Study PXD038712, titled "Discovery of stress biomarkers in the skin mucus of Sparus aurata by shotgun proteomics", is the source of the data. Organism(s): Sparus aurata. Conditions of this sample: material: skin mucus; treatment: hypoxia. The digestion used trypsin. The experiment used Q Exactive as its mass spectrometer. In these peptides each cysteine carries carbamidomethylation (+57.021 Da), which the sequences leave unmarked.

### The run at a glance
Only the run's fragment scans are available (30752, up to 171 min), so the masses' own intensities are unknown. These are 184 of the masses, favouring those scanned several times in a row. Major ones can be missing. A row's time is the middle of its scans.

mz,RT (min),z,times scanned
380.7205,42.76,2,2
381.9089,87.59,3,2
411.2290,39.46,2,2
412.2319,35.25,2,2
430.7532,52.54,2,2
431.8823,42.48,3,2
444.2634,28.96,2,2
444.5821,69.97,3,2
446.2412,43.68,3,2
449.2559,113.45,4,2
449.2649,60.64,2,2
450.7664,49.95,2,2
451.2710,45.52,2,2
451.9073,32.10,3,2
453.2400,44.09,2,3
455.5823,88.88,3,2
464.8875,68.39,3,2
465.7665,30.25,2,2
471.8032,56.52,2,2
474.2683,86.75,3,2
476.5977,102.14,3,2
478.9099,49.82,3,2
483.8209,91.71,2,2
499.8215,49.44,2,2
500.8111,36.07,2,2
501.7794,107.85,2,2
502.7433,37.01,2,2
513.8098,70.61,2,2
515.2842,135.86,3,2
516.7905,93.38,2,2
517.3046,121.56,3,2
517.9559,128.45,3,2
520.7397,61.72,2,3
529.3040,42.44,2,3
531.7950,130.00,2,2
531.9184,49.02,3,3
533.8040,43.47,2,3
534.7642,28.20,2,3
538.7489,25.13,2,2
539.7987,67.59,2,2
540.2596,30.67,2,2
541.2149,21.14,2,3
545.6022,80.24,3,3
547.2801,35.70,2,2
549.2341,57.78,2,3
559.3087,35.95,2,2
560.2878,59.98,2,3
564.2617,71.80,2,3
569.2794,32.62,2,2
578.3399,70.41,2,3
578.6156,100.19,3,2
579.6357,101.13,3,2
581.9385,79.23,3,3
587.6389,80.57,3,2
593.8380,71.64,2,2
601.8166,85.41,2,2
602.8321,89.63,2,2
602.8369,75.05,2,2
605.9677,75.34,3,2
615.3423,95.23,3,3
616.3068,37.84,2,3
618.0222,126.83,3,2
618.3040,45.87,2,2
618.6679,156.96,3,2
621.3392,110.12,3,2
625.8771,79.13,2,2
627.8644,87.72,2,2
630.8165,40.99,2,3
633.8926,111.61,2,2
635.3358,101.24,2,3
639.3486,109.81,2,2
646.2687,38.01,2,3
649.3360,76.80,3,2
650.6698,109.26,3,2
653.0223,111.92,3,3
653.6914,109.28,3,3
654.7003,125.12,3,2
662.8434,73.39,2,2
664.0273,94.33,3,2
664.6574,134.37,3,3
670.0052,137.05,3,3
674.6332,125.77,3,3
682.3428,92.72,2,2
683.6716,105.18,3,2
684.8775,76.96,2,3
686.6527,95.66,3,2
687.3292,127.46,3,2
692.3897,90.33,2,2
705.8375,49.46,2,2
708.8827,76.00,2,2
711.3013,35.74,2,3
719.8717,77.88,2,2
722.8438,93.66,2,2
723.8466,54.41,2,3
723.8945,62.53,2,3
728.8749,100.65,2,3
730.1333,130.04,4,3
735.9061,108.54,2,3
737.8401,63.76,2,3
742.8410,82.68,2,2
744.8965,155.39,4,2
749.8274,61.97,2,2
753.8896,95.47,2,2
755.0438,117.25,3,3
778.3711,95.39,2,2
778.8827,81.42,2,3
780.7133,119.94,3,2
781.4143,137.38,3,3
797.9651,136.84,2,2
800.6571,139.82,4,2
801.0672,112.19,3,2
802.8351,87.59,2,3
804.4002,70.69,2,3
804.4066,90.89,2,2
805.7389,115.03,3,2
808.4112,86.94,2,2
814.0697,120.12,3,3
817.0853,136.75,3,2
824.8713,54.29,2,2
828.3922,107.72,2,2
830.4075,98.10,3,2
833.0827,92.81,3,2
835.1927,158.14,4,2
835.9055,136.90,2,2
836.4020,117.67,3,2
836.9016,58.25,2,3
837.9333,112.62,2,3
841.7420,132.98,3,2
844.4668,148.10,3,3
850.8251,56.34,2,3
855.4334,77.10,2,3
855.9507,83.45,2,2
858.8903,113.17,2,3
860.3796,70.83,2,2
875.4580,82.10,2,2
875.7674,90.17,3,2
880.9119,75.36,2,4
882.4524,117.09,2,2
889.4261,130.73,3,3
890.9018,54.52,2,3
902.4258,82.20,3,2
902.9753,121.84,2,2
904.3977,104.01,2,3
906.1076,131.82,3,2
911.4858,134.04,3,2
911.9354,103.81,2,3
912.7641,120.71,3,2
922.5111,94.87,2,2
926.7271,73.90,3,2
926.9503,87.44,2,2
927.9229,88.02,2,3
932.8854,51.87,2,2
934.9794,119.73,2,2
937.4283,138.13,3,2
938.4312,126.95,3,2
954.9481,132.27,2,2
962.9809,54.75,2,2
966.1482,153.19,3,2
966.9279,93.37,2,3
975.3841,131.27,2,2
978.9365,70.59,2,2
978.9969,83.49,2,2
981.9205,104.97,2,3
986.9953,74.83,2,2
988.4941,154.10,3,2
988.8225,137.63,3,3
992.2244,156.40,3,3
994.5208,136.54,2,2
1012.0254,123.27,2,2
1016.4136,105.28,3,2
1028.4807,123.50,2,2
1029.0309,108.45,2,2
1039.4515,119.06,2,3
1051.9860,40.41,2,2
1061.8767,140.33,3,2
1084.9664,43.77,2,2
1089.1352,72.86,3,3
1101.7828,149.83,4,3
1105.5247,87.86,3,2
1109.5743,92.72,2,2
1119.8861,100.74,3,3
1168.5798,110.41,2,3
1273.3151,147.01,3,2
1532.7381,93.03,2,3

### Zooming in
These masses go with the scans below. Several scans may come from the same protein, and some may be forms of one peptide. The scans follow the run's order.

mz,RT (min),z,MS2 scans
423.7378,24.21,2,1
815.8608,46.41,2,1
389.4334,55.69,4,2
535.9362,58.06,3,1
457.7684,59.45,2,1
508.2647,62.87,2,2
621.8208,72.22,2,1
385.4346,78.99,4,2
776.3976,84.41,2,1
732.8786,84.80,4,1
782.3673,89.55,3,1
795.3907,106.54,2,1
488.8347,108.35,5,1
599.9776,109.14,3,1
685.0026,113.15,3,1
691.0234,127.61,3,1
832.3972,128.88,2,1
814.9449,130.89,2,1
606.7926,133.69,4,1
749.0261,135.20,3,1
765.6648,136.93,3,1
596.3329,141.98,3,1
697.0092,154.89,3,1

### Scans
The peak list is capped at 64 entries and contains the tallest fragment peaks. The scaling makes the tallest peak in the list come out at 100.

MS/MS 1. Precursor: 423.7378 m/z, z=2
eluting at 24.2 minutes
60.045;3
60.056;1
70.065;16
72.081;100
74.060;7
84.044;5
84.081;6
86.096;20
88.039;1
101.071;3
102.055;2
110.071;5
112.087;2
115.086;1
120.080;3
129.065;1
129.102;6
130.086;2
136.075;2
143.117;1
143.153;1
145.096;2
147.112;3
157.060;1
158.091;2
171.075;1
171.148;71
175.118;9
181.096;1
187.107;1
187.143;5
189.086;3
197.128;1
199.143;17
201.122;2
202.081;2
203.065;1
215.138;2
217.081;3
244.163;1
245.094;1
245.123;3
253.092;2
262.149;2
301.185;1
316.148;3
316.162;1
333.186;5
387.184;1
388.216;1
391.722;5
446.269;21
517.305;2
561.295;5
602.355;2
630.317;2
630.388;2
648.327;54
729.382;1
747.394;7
Annotated peaks: y1+ +R at 175.118 | y2+ +S at 262.149 | y3+ +A at 333.186 | y4+ +L at 446.269 | y5+ +D at 561.295 | y6+ +S at 648.327 | y7+ +V at 747.394 | b2+ +VV at 199.143 | y1-NH3+ at 158.091 | y2-NH3+ at 245.123 | y3-NH3+ at 316.162 | y6-H2O+ at 630.317 | y7-H2O+ at 729.382 | a2+ at 171.148 | VS internal at 187.107 | SD internal at 203.065 | SDL internal at 316.148 | SDLA internal at 387.184 | imm(S) at 60.045 | imm(V) at 72.081 | imm(L/I) at 86.096 | imm(D) at 88.039 | imm(R-NH3) at 112.087
Putative IDs: {"VVSDLASR": "secure, 99%"}
Source protein: T-complex protein 1 subunit beta (CCT2, A0A671W8P1)

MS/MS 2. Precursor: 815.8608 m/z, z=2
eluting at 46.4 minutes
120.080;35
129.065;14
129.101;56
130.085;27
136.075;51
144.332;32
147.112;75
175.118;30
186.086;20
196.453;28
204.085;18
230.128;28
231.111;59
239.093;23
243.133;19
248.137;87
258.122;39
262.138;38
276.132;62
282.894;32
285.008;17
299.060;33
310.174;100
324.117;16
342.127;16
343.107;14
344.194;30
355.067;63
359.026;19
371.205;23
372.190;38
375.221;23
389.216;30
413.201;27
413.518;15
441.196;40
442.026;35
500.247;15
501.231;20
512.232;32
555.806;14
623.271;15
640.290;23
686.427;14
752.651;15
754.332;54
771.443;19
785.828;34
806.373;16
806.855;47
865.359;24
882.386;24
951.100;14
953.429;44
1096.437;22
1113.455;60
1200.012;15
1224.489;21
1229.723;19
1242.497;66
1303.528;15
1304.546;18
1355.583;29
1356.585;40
Annotated peaks: y1+ +K at 147.112 | y2+ +Y at 310.174 | y4+ +SD at 512.232 | y5+ +Q at 640.290 | y6+ +N at 754.332 | y7+ +Q at 882.386 | y8+ +A at 953.429 | y9+ +C at 1113.455 | y10+ +E at 1242.497 | y11+ +I at 1355.583 | b2+ +QF at 276.132 | b3+ +I at 389.216 | y1-H2O+ at 129.101 | y1-NH3+ at 130.085 | y7-NH3+ at 865.359 | y9-NH3+ at 1096.437 | y10-H2O+ at 1224.489 | b2-H2O+ at 258.122 | b3-H2O+ at 371.205 | b3-NH3+ at 372.190 | b4-H2O+ at 500.247 | b4-NH3+ at 501.231 | b11-H2O+ at 1303.528 | a2+ at 248.137 | precursor-H2O++ at 806.855 | IE internal at 243.133 | imm(F) at 120.080 | imm(Y) at 136.075 | y11+ isotope at 1356.585
Putative IDs: {"QFIECAQNQSDYK": "secure, 99%"}
Source protein: Coiled-coil-helix-coiled-coil-helix domain containing 2 (CHCHD2, A0A671WUP4)

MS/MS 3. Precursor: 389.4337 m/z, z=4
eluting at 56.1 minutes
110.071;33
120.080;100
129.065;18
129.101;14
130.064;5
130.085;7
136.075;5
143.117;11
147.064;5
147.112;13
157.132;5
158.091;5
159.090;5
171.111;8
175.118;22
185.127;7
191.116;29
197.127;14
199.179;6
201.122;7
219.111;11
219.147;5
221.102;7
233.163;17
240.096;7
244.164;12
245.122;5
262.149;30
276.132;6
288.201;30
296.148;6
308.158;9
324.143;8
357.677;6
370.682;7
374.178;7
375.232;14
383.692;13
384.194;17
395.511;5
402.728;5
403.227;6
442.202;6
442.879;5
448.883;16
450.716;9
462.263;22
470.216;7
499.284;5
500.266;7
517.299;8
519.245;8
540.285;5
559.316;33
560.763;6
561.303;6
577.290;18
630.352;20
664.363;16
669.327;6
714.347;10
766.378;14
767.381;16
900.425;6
Annotated peaks: y1+ +R at 175.118 | y2+ +S at 262.149 | y3+ +L at 375.232 | y4+ +S at 462.263 | y5+ +D at 577.290 | y6+ +H at 714.347 | y6++ at 357.677 | y7+ +W at 900.425 | y7++ at 450.716 | y8++ +H at 519.245 | y9+++ +M(ox) at 395.511 | y1-NH3+ at 158.091 | y2-NH3+ at 245.122 | y7-NH3++ at 442.202 | b2-H2O+ at 240.096 | imm(H) at 110.071 | imm(W) at 159.090
Putative IDs: {"EQIM(ox)HWHDSLSR": "secure, 99%"}
Source protein: Serpin peptidase inhibitor, clade A (alpha-1 antiproteinase, antitrypsin), member 1 (SERPINA4, A0A671VHN9)

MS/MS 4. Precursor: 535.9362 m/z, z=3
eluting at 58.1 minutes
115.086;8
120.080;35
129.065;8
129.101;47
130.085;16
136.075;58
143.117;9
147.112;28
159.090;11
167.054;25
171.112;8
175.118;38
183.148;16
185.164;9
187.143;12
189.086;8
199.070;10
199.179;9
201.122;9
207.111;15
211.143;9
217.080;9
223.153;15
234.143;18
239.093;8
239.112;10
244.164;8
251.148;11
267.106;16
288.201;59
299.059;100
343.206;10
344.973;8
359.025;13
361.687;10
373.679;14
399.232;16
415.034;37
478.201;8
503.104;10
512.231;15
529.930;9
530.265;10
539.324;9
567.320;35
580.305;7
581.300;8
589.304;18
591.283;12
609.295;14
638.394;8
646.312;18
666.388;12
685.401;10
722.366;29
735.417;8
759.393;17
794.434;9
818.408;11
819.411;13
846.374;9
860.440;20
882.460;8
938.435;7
Annotated peaks: y1+ +R at 175.118 | y2+ +L at 288.201 | y5+ +NED at 646.312 | y6+ +L at 759.393 | y7+ +T at 860.440 | b2+ +HE at 267.106 | b5+ +QTI at 609.295 | b6++ +H at 373.679 | b4-H2O+ at 478.201 | b5-H2O+ at 591.283 | a2+ at 239.112 | a5+ at 581.300 | precursor-H2O+++ at 529.930 | precursor-H2O+++ isotope at 530.265
Putative IDs: {"HEQTIHTLNEDLR": "secure, 99%"}
Source protein: Nucleoprotein TPR (TPR, A0A671WMD6)

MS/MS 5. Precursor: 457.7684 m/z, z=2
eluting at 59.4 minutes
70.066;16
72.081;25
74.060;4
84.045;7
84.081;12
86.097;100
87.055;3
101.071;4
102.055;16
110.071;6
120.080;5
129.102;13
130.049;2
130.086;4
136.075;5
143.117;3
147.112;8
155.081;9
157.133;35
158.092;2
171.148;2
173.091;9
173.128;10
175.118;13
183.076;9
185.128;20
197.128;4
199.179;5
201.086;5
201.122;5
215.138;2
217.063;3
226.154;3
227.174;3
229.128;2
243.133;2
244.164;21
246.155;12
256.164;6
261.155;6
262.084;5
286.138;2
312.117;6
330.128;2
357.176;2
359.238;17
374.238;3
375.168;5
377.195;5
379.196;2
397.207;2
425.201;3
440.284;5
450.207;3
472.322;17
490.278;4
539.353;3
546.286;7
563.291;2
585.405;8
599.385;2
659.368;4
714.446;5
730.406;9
Annotated peaks: y1+ +R at 175.118 | y2+ +A at 246.155 | y3+ +I at 359.238 | y4+ +L at 472.322 | y5+ +L at 585.405 | y6+ +E at 714.446 | b2+ +EA at 201.086 | b3+ +E at 330.128 | y1-NH3+ at 158.092 | y2-NH3+ at 229.128 | b2-H2O+ at 183.076 | b3-H2O+ at 312.117 | b4-H2O+ at 425.201 | a1+ at 102.055 | a2+ at 173.091 | IA-CO internal at 157.133 | IA internal at 185.128 | LL-CO internal at 199.179 | EL-CO internal at 215.138 | LL internal at 227.174 | EL internal at 243.133 | imm(E-H2O) at 84.045 | imm(L/I) at 86.097
Putative IDs: {"EAELLIAR": "secure, 99%"}
Source protein: T-complex protein 1 subunit beta (CCT2, A0A671W8P1)

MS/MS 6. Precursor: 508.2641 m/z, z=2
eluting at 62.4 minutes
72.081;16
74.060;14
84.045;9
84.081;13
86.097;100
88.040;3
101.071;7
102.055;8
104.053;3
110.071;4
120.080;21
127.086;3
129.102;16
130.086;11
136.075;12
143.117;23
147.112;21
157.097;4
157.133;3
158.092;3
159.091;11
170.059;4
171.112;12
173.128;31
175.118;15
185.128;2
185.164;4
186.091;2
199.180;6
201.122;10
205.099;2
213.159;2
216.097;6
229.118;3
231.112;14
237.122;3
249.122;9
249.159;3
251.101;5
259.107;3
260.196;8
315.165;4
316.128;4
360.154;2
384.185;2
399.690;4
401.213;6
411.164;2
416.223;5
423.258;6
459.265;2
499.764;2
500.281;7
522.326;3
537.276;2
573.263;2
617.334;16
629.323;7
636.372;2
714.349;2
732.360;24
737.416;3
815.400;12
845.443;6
Annotated peaks: y1+ +R at 175.118 | y3+ +PE at 401.213 | y4+ +V at 500.281 | y5+ +E at 629.323 | y5++ at 315.165 | y6+ +W at 815.400 | b2+ +TV at 201.122 | y1-NH3+ at 158.092 | y3-NH3+ at 384.185 | y6-NH3++ at 399.690 | a1+ at 74.060 | a2+ at 173.128 | imm(V) at 72.081 | imm(E-H2O) at 84.045 | imm(E) at 102.055 | imm(W) at 159.091
Putative IDs: {"TVWEVPER": "secure, 99%"}
Source protein: mitogen-activated protein kinase (mapk14b, A0A671WDW0)
Probable co-eluting peptide: EFTNVYIK, charge 2, m/z 507.27; its peaks: y1+ at 147.112 | y2+ at 260.196 | y3+ at 423.258 | y4+ at 522.326 | y5+ at 636.372 | y6+ at 737.416

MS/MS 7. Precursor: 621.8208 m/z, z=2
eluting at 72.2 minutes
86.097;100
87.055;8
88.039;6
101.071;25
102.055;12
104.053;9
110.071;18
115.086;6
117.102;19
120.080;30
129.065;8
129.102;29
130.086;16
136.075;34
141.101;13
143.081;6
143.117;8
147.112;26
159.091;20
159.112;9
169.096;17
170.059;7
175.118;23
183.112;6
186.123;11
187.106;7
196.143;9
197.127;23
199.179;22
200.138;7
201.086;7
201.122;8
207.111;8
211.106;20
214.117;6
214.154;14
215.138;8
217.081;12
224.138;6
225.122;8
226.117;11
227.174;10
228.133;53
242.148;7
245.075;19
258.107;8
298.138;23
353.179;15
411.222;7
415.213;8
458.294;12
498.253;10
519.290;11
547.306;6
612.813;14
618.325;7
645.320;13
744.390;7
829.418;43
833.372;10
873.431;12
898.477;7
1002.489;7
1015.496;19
Annotated peaks: y1+ +K at 147.112 | y3+ +TY at 411.222 | y4+ +S at 498.253 | y5+ +F at 645.320 | y6+ +V at 744.390 | y7+ +E at 873.431 | b2+ +QL at 242.148 | y1-H2O+ at 129.102 | y1-NH3+ at 130.086 | b2-H2O+ at 224.138 | b2-NH3+ at 225.122 | b3-NH3+ at 353.179 | a1+ at 101.071 | a2+ at 214.154 | precursor-H2O++ at 612.813 | imm(L/I) at 86.097 | imm(E) at 102.055 | imm(F) at 120.080 | imm(Y) at 136.075
Putative IDs: {"QLQEVFSTYK": "secure, 99%"}
Source protein: Nucleoprotein TPR (TPR, A0A671WMD6)

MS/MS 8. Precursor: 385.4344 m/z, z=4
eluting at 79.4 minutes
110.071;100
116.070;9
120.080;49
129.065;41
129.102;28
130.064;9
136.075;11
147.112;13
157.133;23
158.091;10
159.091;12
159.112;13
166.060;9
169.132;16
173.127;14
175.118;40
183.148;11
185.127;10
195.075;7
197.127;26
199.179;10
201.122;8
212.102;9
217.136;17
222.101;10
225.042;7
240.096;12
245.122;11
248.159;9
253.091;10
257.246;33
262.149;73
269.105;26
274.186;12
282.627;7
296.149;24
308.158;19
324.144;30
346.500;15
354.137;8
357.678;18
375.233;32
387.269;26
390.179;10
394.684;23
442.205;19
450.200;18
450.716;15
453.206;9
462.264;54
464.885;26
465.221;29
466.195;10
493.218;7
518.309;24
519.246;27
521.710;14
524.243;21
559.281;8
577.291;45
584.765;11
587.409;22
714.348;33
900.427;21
Relative to scan 3, this peptide measures about 16.00 Da lighter. Shared peaks include scan 3's y3+, y4+, y5+, y6+, y6++, y7+, y7++ and y8++. Moved by the same mass, divided by the ion's charge: that scan's y9+++ to 390.179.
Annotated peaks: y1+ +R at 175.118 | y2+ +S at 262.149 | y3+ +L at 375.233 | y4+ +S at 462.264 | y5+ +D at 577.291 | y6+ +H at 714.348 | y6++ at 357.678 | y7+ +W at 900.427 | y7++ at 450.716 | y8++ +H at 519.246 | y8+++ at 346.500 | y9++ +M at 584.765 | y9+++ at 390.179 | y1-NH3+ at 158.091 | y2-NH3+ at 245.122 | y5-H2O+ at 559.281 | y7-NH3++ at 442.205 | b2-H2O+ at 240.096 | SL-CO internal at 173.127 | SL internal at 201.122 | HD internal at 253.091 | MH internal at 269.105 | HW-CO internal at 296.149 | HW internal at 324.144 | HDSL internal at 453.206 | imm(H) at 110.071 | imm(W) at 159.091
Putative IDs: {"EQIMHWHDSLSR": "secure, 99%"}
Source protein: Serpin peptidase inhibitor, clade A (alpha-1 antiproteinase, antitrypsin), member 1 (SERPINA4, A0A671VHN9)

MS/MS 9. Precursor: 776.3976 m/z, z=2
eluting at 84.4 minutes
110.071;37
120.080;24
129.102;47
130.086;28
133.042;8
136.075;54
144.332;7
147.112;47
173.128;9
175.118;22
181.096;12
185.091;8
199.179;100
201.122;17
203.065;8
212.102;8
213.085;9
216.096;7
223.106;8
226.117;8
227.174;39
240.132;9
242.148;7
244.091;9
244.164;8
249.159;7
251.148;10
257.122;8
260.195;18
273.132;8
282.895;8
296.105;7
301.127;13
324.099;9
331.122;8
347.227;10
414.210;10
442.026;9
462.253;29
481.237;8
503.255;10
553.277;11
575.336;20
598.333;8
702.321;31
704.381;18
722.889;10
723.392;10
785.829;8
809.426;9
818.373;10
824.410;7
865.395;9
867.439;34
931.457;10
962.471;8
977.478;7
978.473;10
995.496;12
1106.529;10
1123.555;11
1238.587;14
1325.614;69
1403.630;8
Annotated peaks: y1+ +K at 147.112 | y2+ +L at 260.195 | y3+ +S at 347.227 | y4+ +D at 462.253 | y5+ +I at 575.336 | y6+ +E at 704.381 | y7+ +Y at 867.439 | y8+ +Q at 995.496 | y9+ +Q at 1123.555 | y10+ +D at 1238.587 | y11+ +S at 1325.614 | b2+ +IL at 227.174 | y1-H2O+ at 129.102 | y1-NH3+ at 130.086 | y8-NH3+ at 978.473 | y9-NH3+ at 1106.529 | y9-H2O++ at 553.277 | a2+ at 199.179 | LS-CO internal at 173.128 | LS internal at 201.122 | SD internal at 203.065 | DQ-CO internal at 216.096 | DQ internal at 244.091 | QQ internal at 257.122 | SDQ internal at 331.122 | imm(Y) at 136.075
Putative IDs: {"ILSDQQYEIDSLK": "secure, 99%"}
Source protein: Nucleoprotein TPR (TPR, A0A671WMD6)

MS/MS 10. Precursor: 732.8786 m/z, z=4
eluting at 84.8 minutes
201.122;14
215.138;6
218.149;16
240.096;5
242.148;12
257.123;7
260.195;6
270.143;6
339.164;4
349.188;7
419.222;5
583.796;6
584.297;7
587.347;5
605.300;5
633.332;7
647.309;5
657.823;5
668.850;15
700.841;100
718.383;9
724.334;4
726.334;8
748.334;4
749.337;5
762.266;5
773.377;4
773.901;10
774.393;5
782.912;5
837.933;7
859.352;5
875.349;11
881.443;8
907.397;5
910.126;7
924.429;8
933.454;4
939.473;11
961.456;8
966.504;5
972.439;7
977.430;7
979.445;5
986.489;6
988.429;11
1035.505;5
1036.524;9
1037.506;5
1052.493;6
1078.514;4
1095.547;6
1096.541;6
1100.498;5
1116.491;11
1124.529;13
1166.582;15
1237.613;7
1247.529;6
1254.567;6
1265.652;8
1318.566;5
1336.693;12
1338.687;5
Annotated peaks: y2+ +LK at 260.195 | y5+ +QQA at 587.347 | y8+ +NHQ at 966.504 | y9+ +E at 1095.547 | y10+ +A at 1166.582 | y10++ at 583.796 | y11+ +V at 1265.652 | y11++ at 633.332 | y12+ +A at 1336.693 | y12++ at 668.850 | y13++ +V at 718.383 | y25+++ at 910.126 | b2+ +LS at 201.122 | b11+ at 1124.529 | b12+ +L at 1237.613 | y9-NH3+ at 1078.514 | y14-NH3++ at 773.901 | y15-NH3++ at 837.933 | b3-H2O+ at 270.143 | AVA internal at 242.148 | y10++ isotope at 584.297 | y9+ isotope at 1096.541
Putative IDs: {"LSSAQADHQSVLQQVAVAENHQQQALK": "probable, 90%"}
Source protein: Nucleoprotein TPR (TPR, A0A671WMD6)

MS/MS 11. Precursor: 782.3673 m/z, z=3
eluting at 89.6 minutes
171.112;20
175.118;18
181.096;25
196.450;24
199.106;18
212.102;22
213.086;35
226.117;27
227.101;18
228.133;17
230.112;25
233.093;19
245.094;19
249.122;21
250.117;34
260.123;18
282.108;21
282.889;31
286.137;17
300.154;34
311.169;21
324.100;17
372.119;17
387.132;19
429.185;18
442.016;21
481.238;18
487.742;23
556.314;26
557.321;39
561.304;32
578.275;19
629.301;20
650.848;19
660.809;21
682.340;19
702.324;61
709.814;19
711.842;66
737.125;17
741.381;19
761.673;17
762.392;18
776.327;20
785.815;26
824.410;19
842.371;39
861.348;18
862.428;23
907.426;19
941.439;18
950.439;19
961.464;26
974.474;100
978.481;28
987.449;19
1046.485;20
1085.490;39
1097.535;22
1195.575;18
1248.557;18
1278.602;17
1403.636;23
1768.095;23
Annotated peaks: y6+ at 682.340 | y7+ +C at 842.371 | y8+ +V at 941.439 | y10+ +GS at 1085.490 | y11+ +Y at 1248.557 | b3+ +YQH at 429.185 | b5+ +LS at 629.301 | b11+ at 1097.535 | y5-NH3+ at 578.275 | y19-NH3++ at 950.439
Putative IDs: {"YQHLSPVGSGAYGSVCSAYDVK": "probable, 90%"}
Source protein: mitogen-activated protein kinase (mapk14b, A0A671WDW0)

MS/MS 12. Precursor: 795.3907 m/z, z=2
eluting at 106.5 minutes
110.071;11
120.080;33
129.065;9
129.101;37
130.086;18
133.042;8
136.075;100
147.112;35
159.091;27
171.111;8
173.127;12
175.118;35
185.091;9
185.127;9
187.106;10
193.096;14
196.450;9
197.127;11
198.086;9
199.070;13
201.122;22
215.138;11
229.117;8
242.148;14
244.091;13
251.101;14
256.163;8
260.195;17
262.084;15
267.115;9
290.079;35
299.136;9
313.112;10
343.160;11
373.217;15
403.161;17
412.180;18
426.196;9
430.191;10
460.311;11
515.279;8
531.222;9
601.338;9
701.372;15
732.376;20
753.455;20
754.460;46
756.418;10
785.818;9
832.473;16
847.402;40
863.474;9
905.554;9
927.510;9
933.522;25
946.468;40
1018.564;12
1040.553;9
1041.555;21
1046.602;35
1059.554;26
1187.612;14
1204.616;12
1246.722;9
Annotated peaks: y1+ +R at 175.118 | y5+ at 601.338 | y6+ +M at 732.376 | y7+ +D at 847.402 | y8+ +V at 946.468 | y9+ +L at 1059.554 | y10+ +Q at 1187.612 | b2+ +CE at 290.079 | b3+ +L at 403.161 | b4+ +Q at 531.222 | a1+ at 133.042 | a2+ at 262.084
Putative IDs: {"CELQLVDMAQQVR": "secure, 99%"}
Source protein: Nucleoprotein TPR (TPR, A0A671WMD6)
Probable co-eluting peptide: VDQSILTGESVSIIK, charge 2, m/z 794.95; its peaks: y1+ at 147.112 | y2+ at 260.195 | b3+ at 343.160 | b4+ at 430.191 | y4+ at 460.311 | y8+ at 832.473 | y9+ at 933.522 | y10+ at 1046.602 | y12+ at 1246.722

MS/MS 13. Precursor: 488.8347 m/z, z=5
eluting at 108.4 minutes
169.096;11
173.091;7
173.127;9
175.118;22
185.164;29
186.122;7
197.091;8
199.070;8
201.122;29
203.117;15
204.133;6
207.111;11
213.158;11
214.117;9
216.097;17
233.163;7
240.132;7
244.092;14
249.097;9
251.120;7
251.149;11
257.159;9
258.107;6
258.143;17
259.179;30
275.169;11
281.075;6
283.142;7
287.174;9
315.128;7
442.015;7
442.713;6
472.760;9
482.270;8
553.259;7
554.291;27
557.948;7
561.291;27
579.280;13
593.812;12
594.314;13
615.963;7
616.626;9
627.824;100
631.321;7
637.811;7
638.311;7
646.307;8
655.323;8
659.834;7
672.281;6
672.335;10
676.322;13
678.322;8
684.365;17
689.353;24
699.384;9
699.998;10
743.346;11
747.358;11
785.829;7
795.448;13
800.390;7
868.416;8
Annotated peaks: y2+ +QK at 275.169 | y6+ at 747.358 | y7++ +H at 442.713 | y12++ at 743.346 | y14++ +HL at 868.416 | y14+++ at 579.280 | y16+++ +YQ at 676.322 | y17+++ +A at 699.998 | b2+ +VN at 214.117 | y2-H2O+ at 257.159 | y2-NH3+ at 258.143 | b2-NH3+ at 197.091 | a2+ at 186.122
Putative IDs: {"VNEAYQHLFHM(ox)LGHSQQEQK": "probable, 90%"}
Source protein: Serpin peptidase inhibitor, clade A (alpha-1 antiproteinase, antitrypsin), member 1 (SERPINA4, A0A671VHN9)

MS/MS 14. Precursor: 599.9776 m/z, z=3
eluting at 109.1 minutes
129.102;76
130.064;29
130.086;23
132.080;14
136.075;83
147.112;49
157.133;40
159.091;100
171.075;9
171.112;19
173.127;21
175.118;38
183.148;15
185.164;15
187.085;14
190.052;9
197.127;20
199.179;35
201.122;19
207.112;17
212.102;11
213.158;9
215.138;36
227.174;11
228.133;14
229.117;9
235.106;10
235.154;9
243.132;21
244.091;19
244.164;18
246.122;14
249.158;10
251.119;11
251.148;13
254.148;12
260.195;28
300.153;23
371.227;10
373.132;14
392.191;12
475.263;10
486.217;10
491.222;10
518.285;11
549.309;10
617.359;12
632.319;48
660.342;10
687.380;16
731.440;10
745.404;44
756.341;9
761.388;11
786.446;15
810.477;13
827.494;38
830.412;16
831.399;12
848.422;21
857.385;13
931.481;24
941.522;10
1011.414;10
Annotated peaks: y1+ +K at 147.112 | y2+ +L at 260.195 | y5+ +NEE at 632.319 | y6+ +L at 745.404 | y7+ +W at 931.481 | b2+ +EL at 243.132 | y1-H2O+ at 129.102 | y1-NH3+ at 130.086 | y3-H2O+ at 371.227 | b4-H2O+ at 475.263 | b6-H2O+ at 660.342 | b7-H2O+ at 761.388 | b8-H2O+ at 848.422 | a2+ at 215.138 | NEE internal at 373.132 | LNEE internal at 486.217 | imm(W) at 159.091
Putative IDs: {"ELLHGQTSWLNEELK selected as M+1": "secure, 99%"}
Source protein: Nucleoprotein TPR (TPR, A0A671WMD6)

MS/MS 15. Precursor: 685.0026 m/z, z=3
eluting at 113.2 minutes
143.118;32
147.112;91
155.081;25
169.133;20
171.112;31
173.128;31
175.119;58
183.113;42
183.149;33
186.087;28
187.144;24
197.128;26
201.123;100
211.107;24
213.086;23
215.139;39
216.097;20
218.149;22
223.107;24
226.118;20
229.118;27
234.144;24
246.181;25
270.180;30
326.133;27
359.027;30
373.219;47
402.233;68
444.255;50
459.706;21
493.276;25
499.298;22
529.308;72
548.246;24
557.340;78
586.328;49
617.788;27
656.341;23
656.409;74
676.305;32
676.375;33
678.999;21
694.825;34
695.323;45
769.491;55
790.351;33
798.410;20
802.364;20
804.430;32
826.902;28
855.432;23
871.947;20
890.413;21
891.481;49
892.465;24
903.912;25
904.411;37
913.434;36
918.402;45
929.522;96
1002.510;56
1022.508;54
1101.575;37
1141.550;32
Annotated peaks: y1+ +R at 175.119 | y5+ at 529.308 | y6+ +F at 676.375 | y7+ +Q at 804.430 | y8+ +S at 891.481 | y9+ +M at 1022.508 | y14++ at 826.902 | b4+ at 548.246 | b5+ +Q at 676.305 | b6+ +N at 790.351 | b7+ +Q at 918.402 | b7++ at 459.706 | b15++ at 890.413 | b13-H2O++ at 802.364 | precursor-H2O+++ at 678.999
Putative IDs: {"REDFQNQLMSQFPSAVR": "secure, 99%"}
Source protein: Dedicator of cytokinesis 2 (DOCK2, A0A671ULI5)

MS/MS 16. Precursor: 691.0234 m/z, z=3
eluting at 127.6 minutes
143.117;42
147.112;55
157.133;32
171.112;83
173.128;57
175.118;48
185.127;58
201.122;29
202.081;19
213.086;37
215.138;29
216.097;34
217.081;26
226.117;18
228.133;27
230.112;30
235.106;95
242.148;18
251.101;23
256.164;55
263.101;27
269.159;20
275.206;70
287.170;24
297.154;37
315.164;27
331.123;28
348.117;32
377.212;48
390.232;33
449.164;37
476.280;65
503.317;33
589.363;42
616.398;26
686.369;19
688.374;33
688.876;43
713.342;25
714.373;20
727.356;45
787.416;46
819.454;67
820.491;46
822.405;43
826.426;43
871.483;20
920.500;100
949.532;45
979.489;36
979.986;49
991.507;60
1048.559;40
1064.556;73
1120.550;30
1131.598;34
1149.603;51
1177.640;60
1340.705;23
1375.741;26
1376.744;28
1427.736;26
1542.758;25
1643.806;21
Annotated peaks: y1+ +K at 147.112 | y2+ +K at 275.206 | y3+ +D at 390.232 | y4+ +L at 503.317 | y5+ +L at 616.398 | y7+ +GF at 820.491 | y8+ +E at 949.532 | y9+ +D at 1064.556 | y10+ +L at 1177.640 | y11+ +Y at 1340.705 | y12+ +S at 1427.736 | y12++ at 714.373 | y13+ +D at 1542.758 | y14+ +T at 1643.806 | y14++ at 822.405 | y18++ at 979.489 | b2+ +LG at 171.112 | b3+ +G at 228.133 | b4+ +S at 315.164 | b4-H2O+ at 297.154 | b8-H2O+ at 713.342 | a2+ at 143.117 | a4+ at 287.170 | GGS internal at 202.081 | DEGF internal at 449.164 | y18++ isotope at 979.986
Putative IDs: {"LGGSLTDSYLDEGFLLDKK": "secure, 99%"}
Source protein: T-complex protein 1 subunit beta (CCT2, A0A671W8P1)

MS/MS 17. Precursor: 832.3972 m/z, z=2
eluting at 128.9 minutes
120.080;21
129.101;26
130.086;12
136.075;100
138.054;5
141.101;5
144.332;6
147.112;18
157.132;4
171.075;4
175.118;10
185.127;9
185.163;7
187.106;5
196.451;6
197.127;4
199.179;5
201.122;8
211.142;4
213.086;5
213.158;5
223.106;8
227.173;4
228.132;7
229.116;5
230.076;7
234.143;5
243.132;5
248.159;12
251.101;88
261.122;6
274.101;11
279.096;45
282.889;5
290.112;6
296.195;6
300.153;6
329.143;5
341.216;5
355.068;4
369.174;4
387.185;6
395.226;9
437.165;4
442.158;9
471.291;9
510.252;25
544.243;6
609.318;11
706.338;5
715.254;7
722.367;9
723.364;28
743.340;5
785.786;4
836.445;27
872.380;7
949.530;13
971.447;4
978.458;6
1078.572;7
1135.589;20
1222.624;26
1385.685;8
Annotated peaks: y1+ +K at 147.112 | y2+ +T at 248.159 | y3+ +F at 395.226 | y4+ +D at 510.252 | y5+ +V at 609.318 | y6+ +N at 723.364 | y7+ +L at 836.445 | y8+ +I at 949.530 | y9+ +E at 1078.572 | y10+ +G at 1135.589 | y11+ +S at 1222.624 | y12+ +Y at 1385.685 | b2+ +DY at 279.096 | b3+ +Y at 442.158 | b6+ +SGE at 715.254 | y1-H2O+ at 129.101 | y1-NH3+ at 130.086 | y6-NH3+ at 706.338 | a2+ at 251.101 | IL-CO internal at 199.179 | IL internal at 227.173 | LN internal at 228.132 | EI internal at 243.132 | SGE internal at 274.101 | GEI internal at 300.153 | NVD internal at 329.143 | ILN internal at 341.216 | SGEI internal at 387.185 | YSGE internal at 437.165 | imm(F) at 120.080 | imm(Y) at 136.075
Putative IDs: {"DYYSGEILNVDFTK": "secure, 99%"}
Source protein: Serpin peptidase inhibitor, clade A (alpha-1 antiproteinase, antitrypsin), member 1 (SERPINA4, A0A671VHN9)

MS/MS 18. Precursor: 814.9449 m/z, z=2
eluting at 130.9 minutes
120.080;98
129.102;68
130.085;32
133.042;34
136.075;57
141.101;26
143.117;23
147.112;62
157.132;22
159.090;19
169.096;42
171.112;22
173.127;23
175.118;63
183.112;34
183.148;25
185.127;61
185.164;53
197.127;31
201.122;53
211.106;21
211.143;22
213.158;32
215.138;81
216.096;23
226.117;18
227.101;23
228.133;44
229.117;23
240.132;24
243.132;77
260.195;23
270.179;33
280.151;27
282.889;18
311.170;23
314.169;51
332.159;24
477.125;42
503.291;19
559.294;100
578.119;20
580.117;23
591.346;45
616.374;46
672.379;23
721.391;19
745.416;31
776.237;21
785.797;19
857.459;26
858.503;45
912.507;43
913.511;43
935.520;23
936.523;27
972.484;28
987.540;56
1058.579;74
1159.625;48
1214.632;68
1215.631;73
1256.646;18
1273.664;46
Annotated peaks: y1+ +R at 175.118 | y4+ +NTL at 503.291 | y5+ +L at 616.374 | y6+ +E at 745.416 | y7+ +L at 858.503 | y8+ +E at 987.540 | y9+ +A at 1058.579 | y10+ +T at 1159.625 | y11+ +N at 1273.664 | b2+ +EL at 243.132 | y11-NH3+ at 1256.646 | a2+ at 215.138 | AEL internal at 314.169
Putative IDs: {"ELLNTAELELNTLR": "secure, 99%"}
Source protein: Nucleoprotein TPR (TPR, A0A671WMD6)

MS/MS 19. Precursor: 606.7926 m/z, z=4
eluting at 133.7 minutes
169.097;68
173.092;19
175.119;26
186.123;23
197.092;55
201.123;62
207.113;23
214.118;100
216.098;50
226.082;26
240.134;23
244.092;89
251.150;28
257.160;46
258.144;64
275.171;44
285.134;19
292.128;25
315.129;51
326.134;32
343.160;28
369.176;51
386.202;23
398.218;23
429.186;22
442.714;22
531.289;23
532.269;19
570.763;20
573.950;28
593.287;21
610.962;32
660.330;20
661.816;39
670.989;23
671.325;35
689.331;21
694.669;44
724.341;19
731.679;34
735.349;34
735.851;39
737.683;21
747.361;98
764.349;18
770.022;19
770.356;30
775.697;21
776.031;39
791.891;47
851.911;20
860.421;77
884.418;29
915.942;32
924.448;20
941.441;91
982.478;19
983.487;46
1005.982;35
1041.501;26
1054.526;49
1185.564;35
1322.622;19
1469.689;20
Relative to scan 13, this peptide measures about 16.00 Da lighter. Shared peaks include scan 13's b2+, y2+, y6+ and y7++. Shifted by that mass, divided by the ion's charge: that scan's y12++ to 735.349, y14++ to 860.421, y14+++ to 573.950, y16+++ to 670.989, y17+++ to 694.669.
Annotated peaks: y2+ +QK at 275.171 | y4+ +QE at 532.269 | y5+ +Q at 660.330 | y6+ +S at 747.361 | y7+ +H at 884.418 | y7++ at 442.714 | y8+ +G at 941.441 | y9+ +L at 1054.526 | y10+ +M at 1185.564 | y10++ at 593.287 | y11+ +H at 1322.622 | y11++ at 661.816 | y12+ +F at 1469.689 | y12++ at 735.349 | y13++ +L at 791.891 | y14++ +H at 860.421 | y14+++ at 573.950 | y15++ +Q at 924.448 | y16++ +Y at 1005.982 | y16+++ at 670.989 | y17++ +A at 1041.501 | y17+++ at 694.669 | y18+++ +E at 737.683 | y19+++ +N at 775.697 | b2+ +VN at 214.118 | b3+ +E at 343.160 | y2-H2O+ at 257.160 | y2-NH3+ at 258.144 | y3-H2O+ at 386.202 | y14-NH3++ at 851.911 | y15-NH3++ at 915.942 | b2-NH3+ at 197.092 | b3-NH3+ at 326.134 | a2+ at 186.123 | SQ internal at 216.098 | NE-H2O internal at 226.082 | NE internal at 244.092 | HL internal at 251.150 | FH internal at 285.134 | YQ internal at 292.128 | NEA internal at 315.129 | HLF internal at 398.218 | YQH internal at 429.186 | y16+++ isotope at 671.325 | y12++ isotope at 735.851 | y19+++ isotope at 776.031
Putative IDs: {"VNEAYQHLFHMLGHSQQEQK": "secure, 99%"}
Source protein: Serpin peptidase inhibitor, clade A (alpha-1 antiproteinase, antitrypsin), member 1 (SERPINA4, A0A671VHN9)

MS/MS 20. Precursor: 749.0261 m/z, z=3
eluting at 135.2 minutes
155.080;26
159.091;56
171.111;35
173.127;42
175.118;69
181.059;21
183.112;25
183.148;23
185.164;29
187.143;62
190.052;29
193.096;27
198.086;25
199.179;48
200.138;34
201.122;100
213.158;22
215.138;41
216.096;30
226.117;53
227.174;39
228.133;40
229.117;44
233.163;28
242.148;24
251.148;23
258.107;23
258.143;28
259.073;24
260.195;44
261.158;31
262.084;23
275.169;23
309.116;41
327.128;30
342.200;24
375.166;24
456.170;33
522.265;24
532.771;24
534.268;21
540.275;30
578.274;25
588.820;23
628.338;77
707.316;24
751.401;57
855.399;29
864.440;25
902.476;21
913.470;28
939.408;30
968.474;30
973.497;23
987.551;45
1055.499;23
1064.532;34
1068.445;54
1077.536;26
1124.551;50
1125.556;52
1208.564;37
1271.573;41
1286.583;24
Annotated peaks: y5+ at 578.274 | y6+ +E at 707.316 | y8+ +TM at 939.408 | y9+ +E at 1068.445 | b5+ at 540.275 | b10+ at 1064.532 | b10++ at 532.771 | y2-H2O+ at 258.143 | b5-H2O+ at 522.265
Putative IDs: {"HTTLSPLENAIETMESTNEK": "probable, 90%"}
Source protein: Dedicator of cytokinesis 2 (DOCK2, A0A671ULI5)

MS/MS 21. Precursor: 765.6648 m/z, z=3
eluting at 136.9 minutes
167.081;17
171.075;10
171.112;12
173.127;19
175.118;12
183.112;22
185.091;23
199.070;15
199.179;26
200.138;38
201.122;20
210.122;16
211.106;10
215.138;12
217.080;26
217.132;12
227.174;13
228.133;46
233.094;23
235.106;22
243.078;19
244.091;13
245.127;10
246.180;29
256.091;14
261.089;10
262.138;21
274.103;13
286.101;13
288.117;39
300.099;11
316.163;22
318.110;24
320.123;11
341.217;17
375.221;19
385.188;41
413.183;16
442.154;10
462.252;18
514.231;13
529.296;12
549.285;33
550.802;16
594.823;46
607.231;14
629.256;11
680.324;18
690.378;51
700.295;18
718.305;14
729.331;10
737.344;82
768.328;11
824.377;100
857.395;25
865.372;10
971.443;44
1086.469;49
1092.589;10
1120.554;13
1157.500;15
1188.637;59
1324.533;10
Annotated peaks: y2+ +VK at 246.180 | y3+ +E at 375.221 | y4+ +S at 462.252 | y5+ +S at 549.285 | y6+ +M at 680.324 | y7+ +G at 737.344 | y8+ +S at 824.377 | y9+ +F at 971.443 | y10+ +D at 1086.469 | y11+ +A at 1157.500 | b2+ +EM at 261.089 | b3+ +G at 318.110 | b7+ at 718.305 | b8+ +F at 865.372 | b13+ at 1324.533 | b2-H2O+ at 243.078 | b3-H2O+ at 300.099 | b4-H2O+ at 413.183 | b5-H2O+ at 514.231 | b6-H2O+ at 629.256 | b7-H2O+ at 700.295 | a2+ at 233.094 | GI internal at 171.112 | TD-H2O internal at 199.070 | IT internal at 215.138 | TD internal at 217.080 | FS internal at 235.106 | GDT-H2O internal at 256.091 | GDT internal at 274.103 | TDA internal at 288.117 | FGD internal at 320.123
Putative IDs: {"EMGITDAFGDTADFSGMSSEVK": "secure, 99%"}
Source protein: Serpin peptidase inhibitor, clade A (alpha-1 antiproteinase, antitrypsin), member 1 (SERPINA4, A0A671VHN9)

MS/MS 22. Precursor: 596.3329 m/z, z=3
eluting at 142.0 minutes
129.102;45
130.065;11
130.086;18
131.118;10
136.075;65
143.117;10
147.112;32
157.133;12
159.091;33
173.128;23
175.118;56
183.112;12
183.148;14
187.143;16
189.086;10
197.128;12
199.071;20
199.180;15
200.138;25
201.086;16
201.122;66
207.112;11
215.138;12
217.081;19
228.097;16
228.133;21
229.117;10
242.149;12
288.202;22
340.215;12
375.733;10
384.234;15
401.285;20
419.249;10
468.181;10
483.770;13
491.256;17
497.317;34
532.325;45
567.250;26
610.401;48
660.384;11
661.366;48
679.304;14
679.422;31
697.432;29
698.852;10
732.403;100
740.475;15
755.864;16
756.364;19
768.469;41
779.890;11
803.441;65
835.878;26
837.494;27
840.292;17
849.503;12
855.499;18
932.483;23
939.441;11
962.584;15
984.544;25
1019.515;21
Annotated peaks: y1+ +R at 175.118 | y2+ +L at 288.202 | y3+ +I at 401.285 | y4+ +M at 532.325 | y5+ +E at 661.366 | y6+ +A at 732.403 | y7+ +A at 803.441 | y8+ +E at 932.483 | y9+ +S at 1019.515 | b3+ +RQV at 384.234 | b4+ +L at 497.317 | b5+ +L at 610.401 | b6+ +S at 697.432 | b7+ +A at 768.469 | b8+ +S at 855.499 | b9+ +E at 984.544 | b6-H2O+ at 679.422 | b6-H2O++ at 340.215 | b7-H2O++ at 375.733 | b8-H2O+ at 837.494 | b8-H2O++ at 419.249 | b9-H2O++ at 483.770 | a7+ at 740.475 | LS-CO internal at 173.128 | LS-H2O internal at 183.112 | SE-CO internal at 189.086 | SE-H2O internal at 199.071 | QV-CO internal at 200.138 | EA internal at 201.086 | LS internal at 201.122 | SE internal at 217.081 | QV internal at 228.133
Putative IDs: {"RQVLLSASEAAEMILR": "secure, 99%"}
Source protein: T-complex protein 1 subunit beta (CCT2, A0A671W8P1)

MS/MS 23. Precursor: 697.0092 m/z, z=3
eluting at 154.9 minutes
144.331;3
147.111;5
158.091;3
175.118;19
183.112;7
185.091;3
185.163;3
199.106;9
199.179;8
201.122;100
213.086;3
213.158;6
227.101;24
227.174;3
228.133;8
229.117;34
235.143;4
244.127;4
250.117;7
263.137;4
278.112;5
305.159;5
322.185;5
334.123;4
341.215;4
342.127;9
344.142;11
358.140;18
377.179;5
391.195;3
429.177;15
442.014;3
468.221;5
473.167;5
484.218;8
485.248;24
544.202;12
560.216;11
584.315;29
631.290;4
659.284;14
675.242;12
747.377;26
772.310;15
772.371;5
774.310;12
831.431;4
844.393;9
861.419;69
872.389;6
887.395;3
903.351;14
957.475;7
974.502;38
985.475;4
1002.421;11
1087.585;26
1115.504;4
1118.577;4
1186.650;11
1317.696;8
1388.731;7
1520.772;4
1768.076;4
Annotated peaks: y1+ +R at 175.118 | y2+ +F at 322.185 | y3+ +Y at 485.248 | y4+ +V at 584.315 | y5+ +Y at 747.377 | y6+ +N at 861.419 | y7+ +I at 974.502 | y8+ +L at 1087.585 | y9+ +V at 1186.650 | y10+ +M at 1317.696 | y11+ +A at 1388.731 | b2+ +DL at 229.117 | b3+ +D at 344.142 | b7+ at 772.310 | b8+ +M at 903.351 | b9+ +V at 1002.421 | b10+ +L at 1115.504 | y1-NH3+ at 158.091 | y2-NH3+ at 305.159 | y3-NH3+ at 468.221 | y6-NH3+ at 844.393 | y7-NH3+ at 957.475 | a2+ at 201.122 | DP-CO internal at 185.091 | VL-CO internal at 185.163 | PE-CO internal at 199.106 | LI-CO internal at 199.179 | DP internal at 213.086 | VL internal at 213.158 | PE internal at 227.101 | LI internal at 227.174 | IN internal at 228.133 | YV-CO internal at 235.143 | NY-CO internal at 250.117 | YV internal at 263.137 | NY internal at 278.112 | MAM internal at 334.123 | LIN internal at 341.215 | DPE internal at 342.127 | PEM internal at 358.140 | NYV internal at 377.179 | INY internal at 391.195 | PEMA internal at 429.177 | DPEM internal at 473.167 | PEMAM internal at 560.216 | PEMAMV internal at 659.284
Putative IDs: {"DLDPEMAMVLINYVYFR": "secure, 99%"}
Source protein: Serpin peptidase inhibitor, clade A (alpha-1 antiproteinase, antitrypsin), member 1 (SERPINA4, A0A671VHN9)

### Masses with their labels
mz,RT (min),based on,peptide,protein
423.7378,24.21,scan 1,VVSDLASR,CCT2
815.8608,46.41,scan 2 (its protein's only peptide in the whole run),QFIECAQNQSDYK,CHCHD2 (rests on one peptide)
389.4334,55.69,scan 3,EQIM(ox)HWHDSLSR,SERPINA4
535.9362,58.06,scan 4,HEQTIHTLNEDLR,TPR
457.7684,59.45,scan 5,EAELLIAR,CCT2
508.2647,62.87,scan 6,TVWEVPER,mapk14b
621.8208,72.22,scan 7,QLQEVFSTYK,TPR
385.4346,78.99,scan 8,EQIMHWHDSLSR,SERPINA4
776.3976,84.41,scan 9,ILSDQQYEIDSLK,TPR
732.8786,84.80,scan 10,LSSAQADHQSVLQQVAVAENHQQQALK,TPR
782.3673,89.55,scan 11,YQHLSPVGSGAYGSVCSAYDVK,mapk14b
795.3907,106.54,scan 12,CELQLVDMAQQVR,TPR
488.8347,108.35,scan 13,VNEAYQHLFHM(ox)LGHSQQEQK,SERPINA4
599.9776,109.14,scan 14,ELLHGQTSWLNEELK selected as M+1,TPR
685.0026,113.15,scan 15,REDFQNQLMSQFPSAVR,DOCK2
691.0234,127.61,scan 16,LGGSLTDSYLDEGFLLDKK,CCT2
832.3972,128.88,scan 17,DYYSGEILNVDFTK,SERPINA4
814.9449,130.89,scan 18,ELLNTAELELNTLR,TPR
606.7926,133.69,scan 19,VNEAYQHLFHMLGHSQQEQK,SERPINA4
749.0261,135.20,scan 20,HTTLSPLENAIETMESTNEK,DOCK2
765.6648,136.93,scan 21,EMGITDAFGDTADFSGMSSEVK,SERPINA4
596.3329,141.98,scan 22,RQVLLSASEAAEMILR,CCT2
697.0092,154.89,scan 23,DLDPEMAMVLINYVYFR,SERPINA4

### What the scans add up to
- Scans 1, 5, 16 and 22: 4 peptides of T-complex protein 1 subunit beta (CCT2, A0A671W8P1). These scans cover residues 112-119, 205-223, 420-427 and 501-516 of its 535 residues.
- Scans 3, 8, 13, 17, 19, 21 and 23: 5 peptides of Serpin peptidase inhibitor, clade A (alpha-1 antiproteinase, antitrypsin), member 1 (SERPINA4, A0A671VHN9). These scans cover residues 138-157, 182-195, 221-237, 316-327 and 351-372 of its 440 residues.
- Scans 4, 7, 9, 10, 12, 14 and 18: 7 peptides of Nucleoprotein TPR (TPR, A0A671WMD6). These scans cover residues 28-40, 158-172, 459-471, 647-656, 729-741, 865-878 and 999-1025 of its 2277 residues.
- Scans 6 and 11: 2 peptides of mitogen-activated protein kinase (mapk14b, A0A671WDW0). These scans cover residues 57-86 of its 394 residues.
- Scans 15 and 20: 2 peptides of Dedicator of cytokinesis 2 (DOCK2, A0A671ULI5). These scans cover residues 1374-1390 and 1492-1511 of its 1840 residues.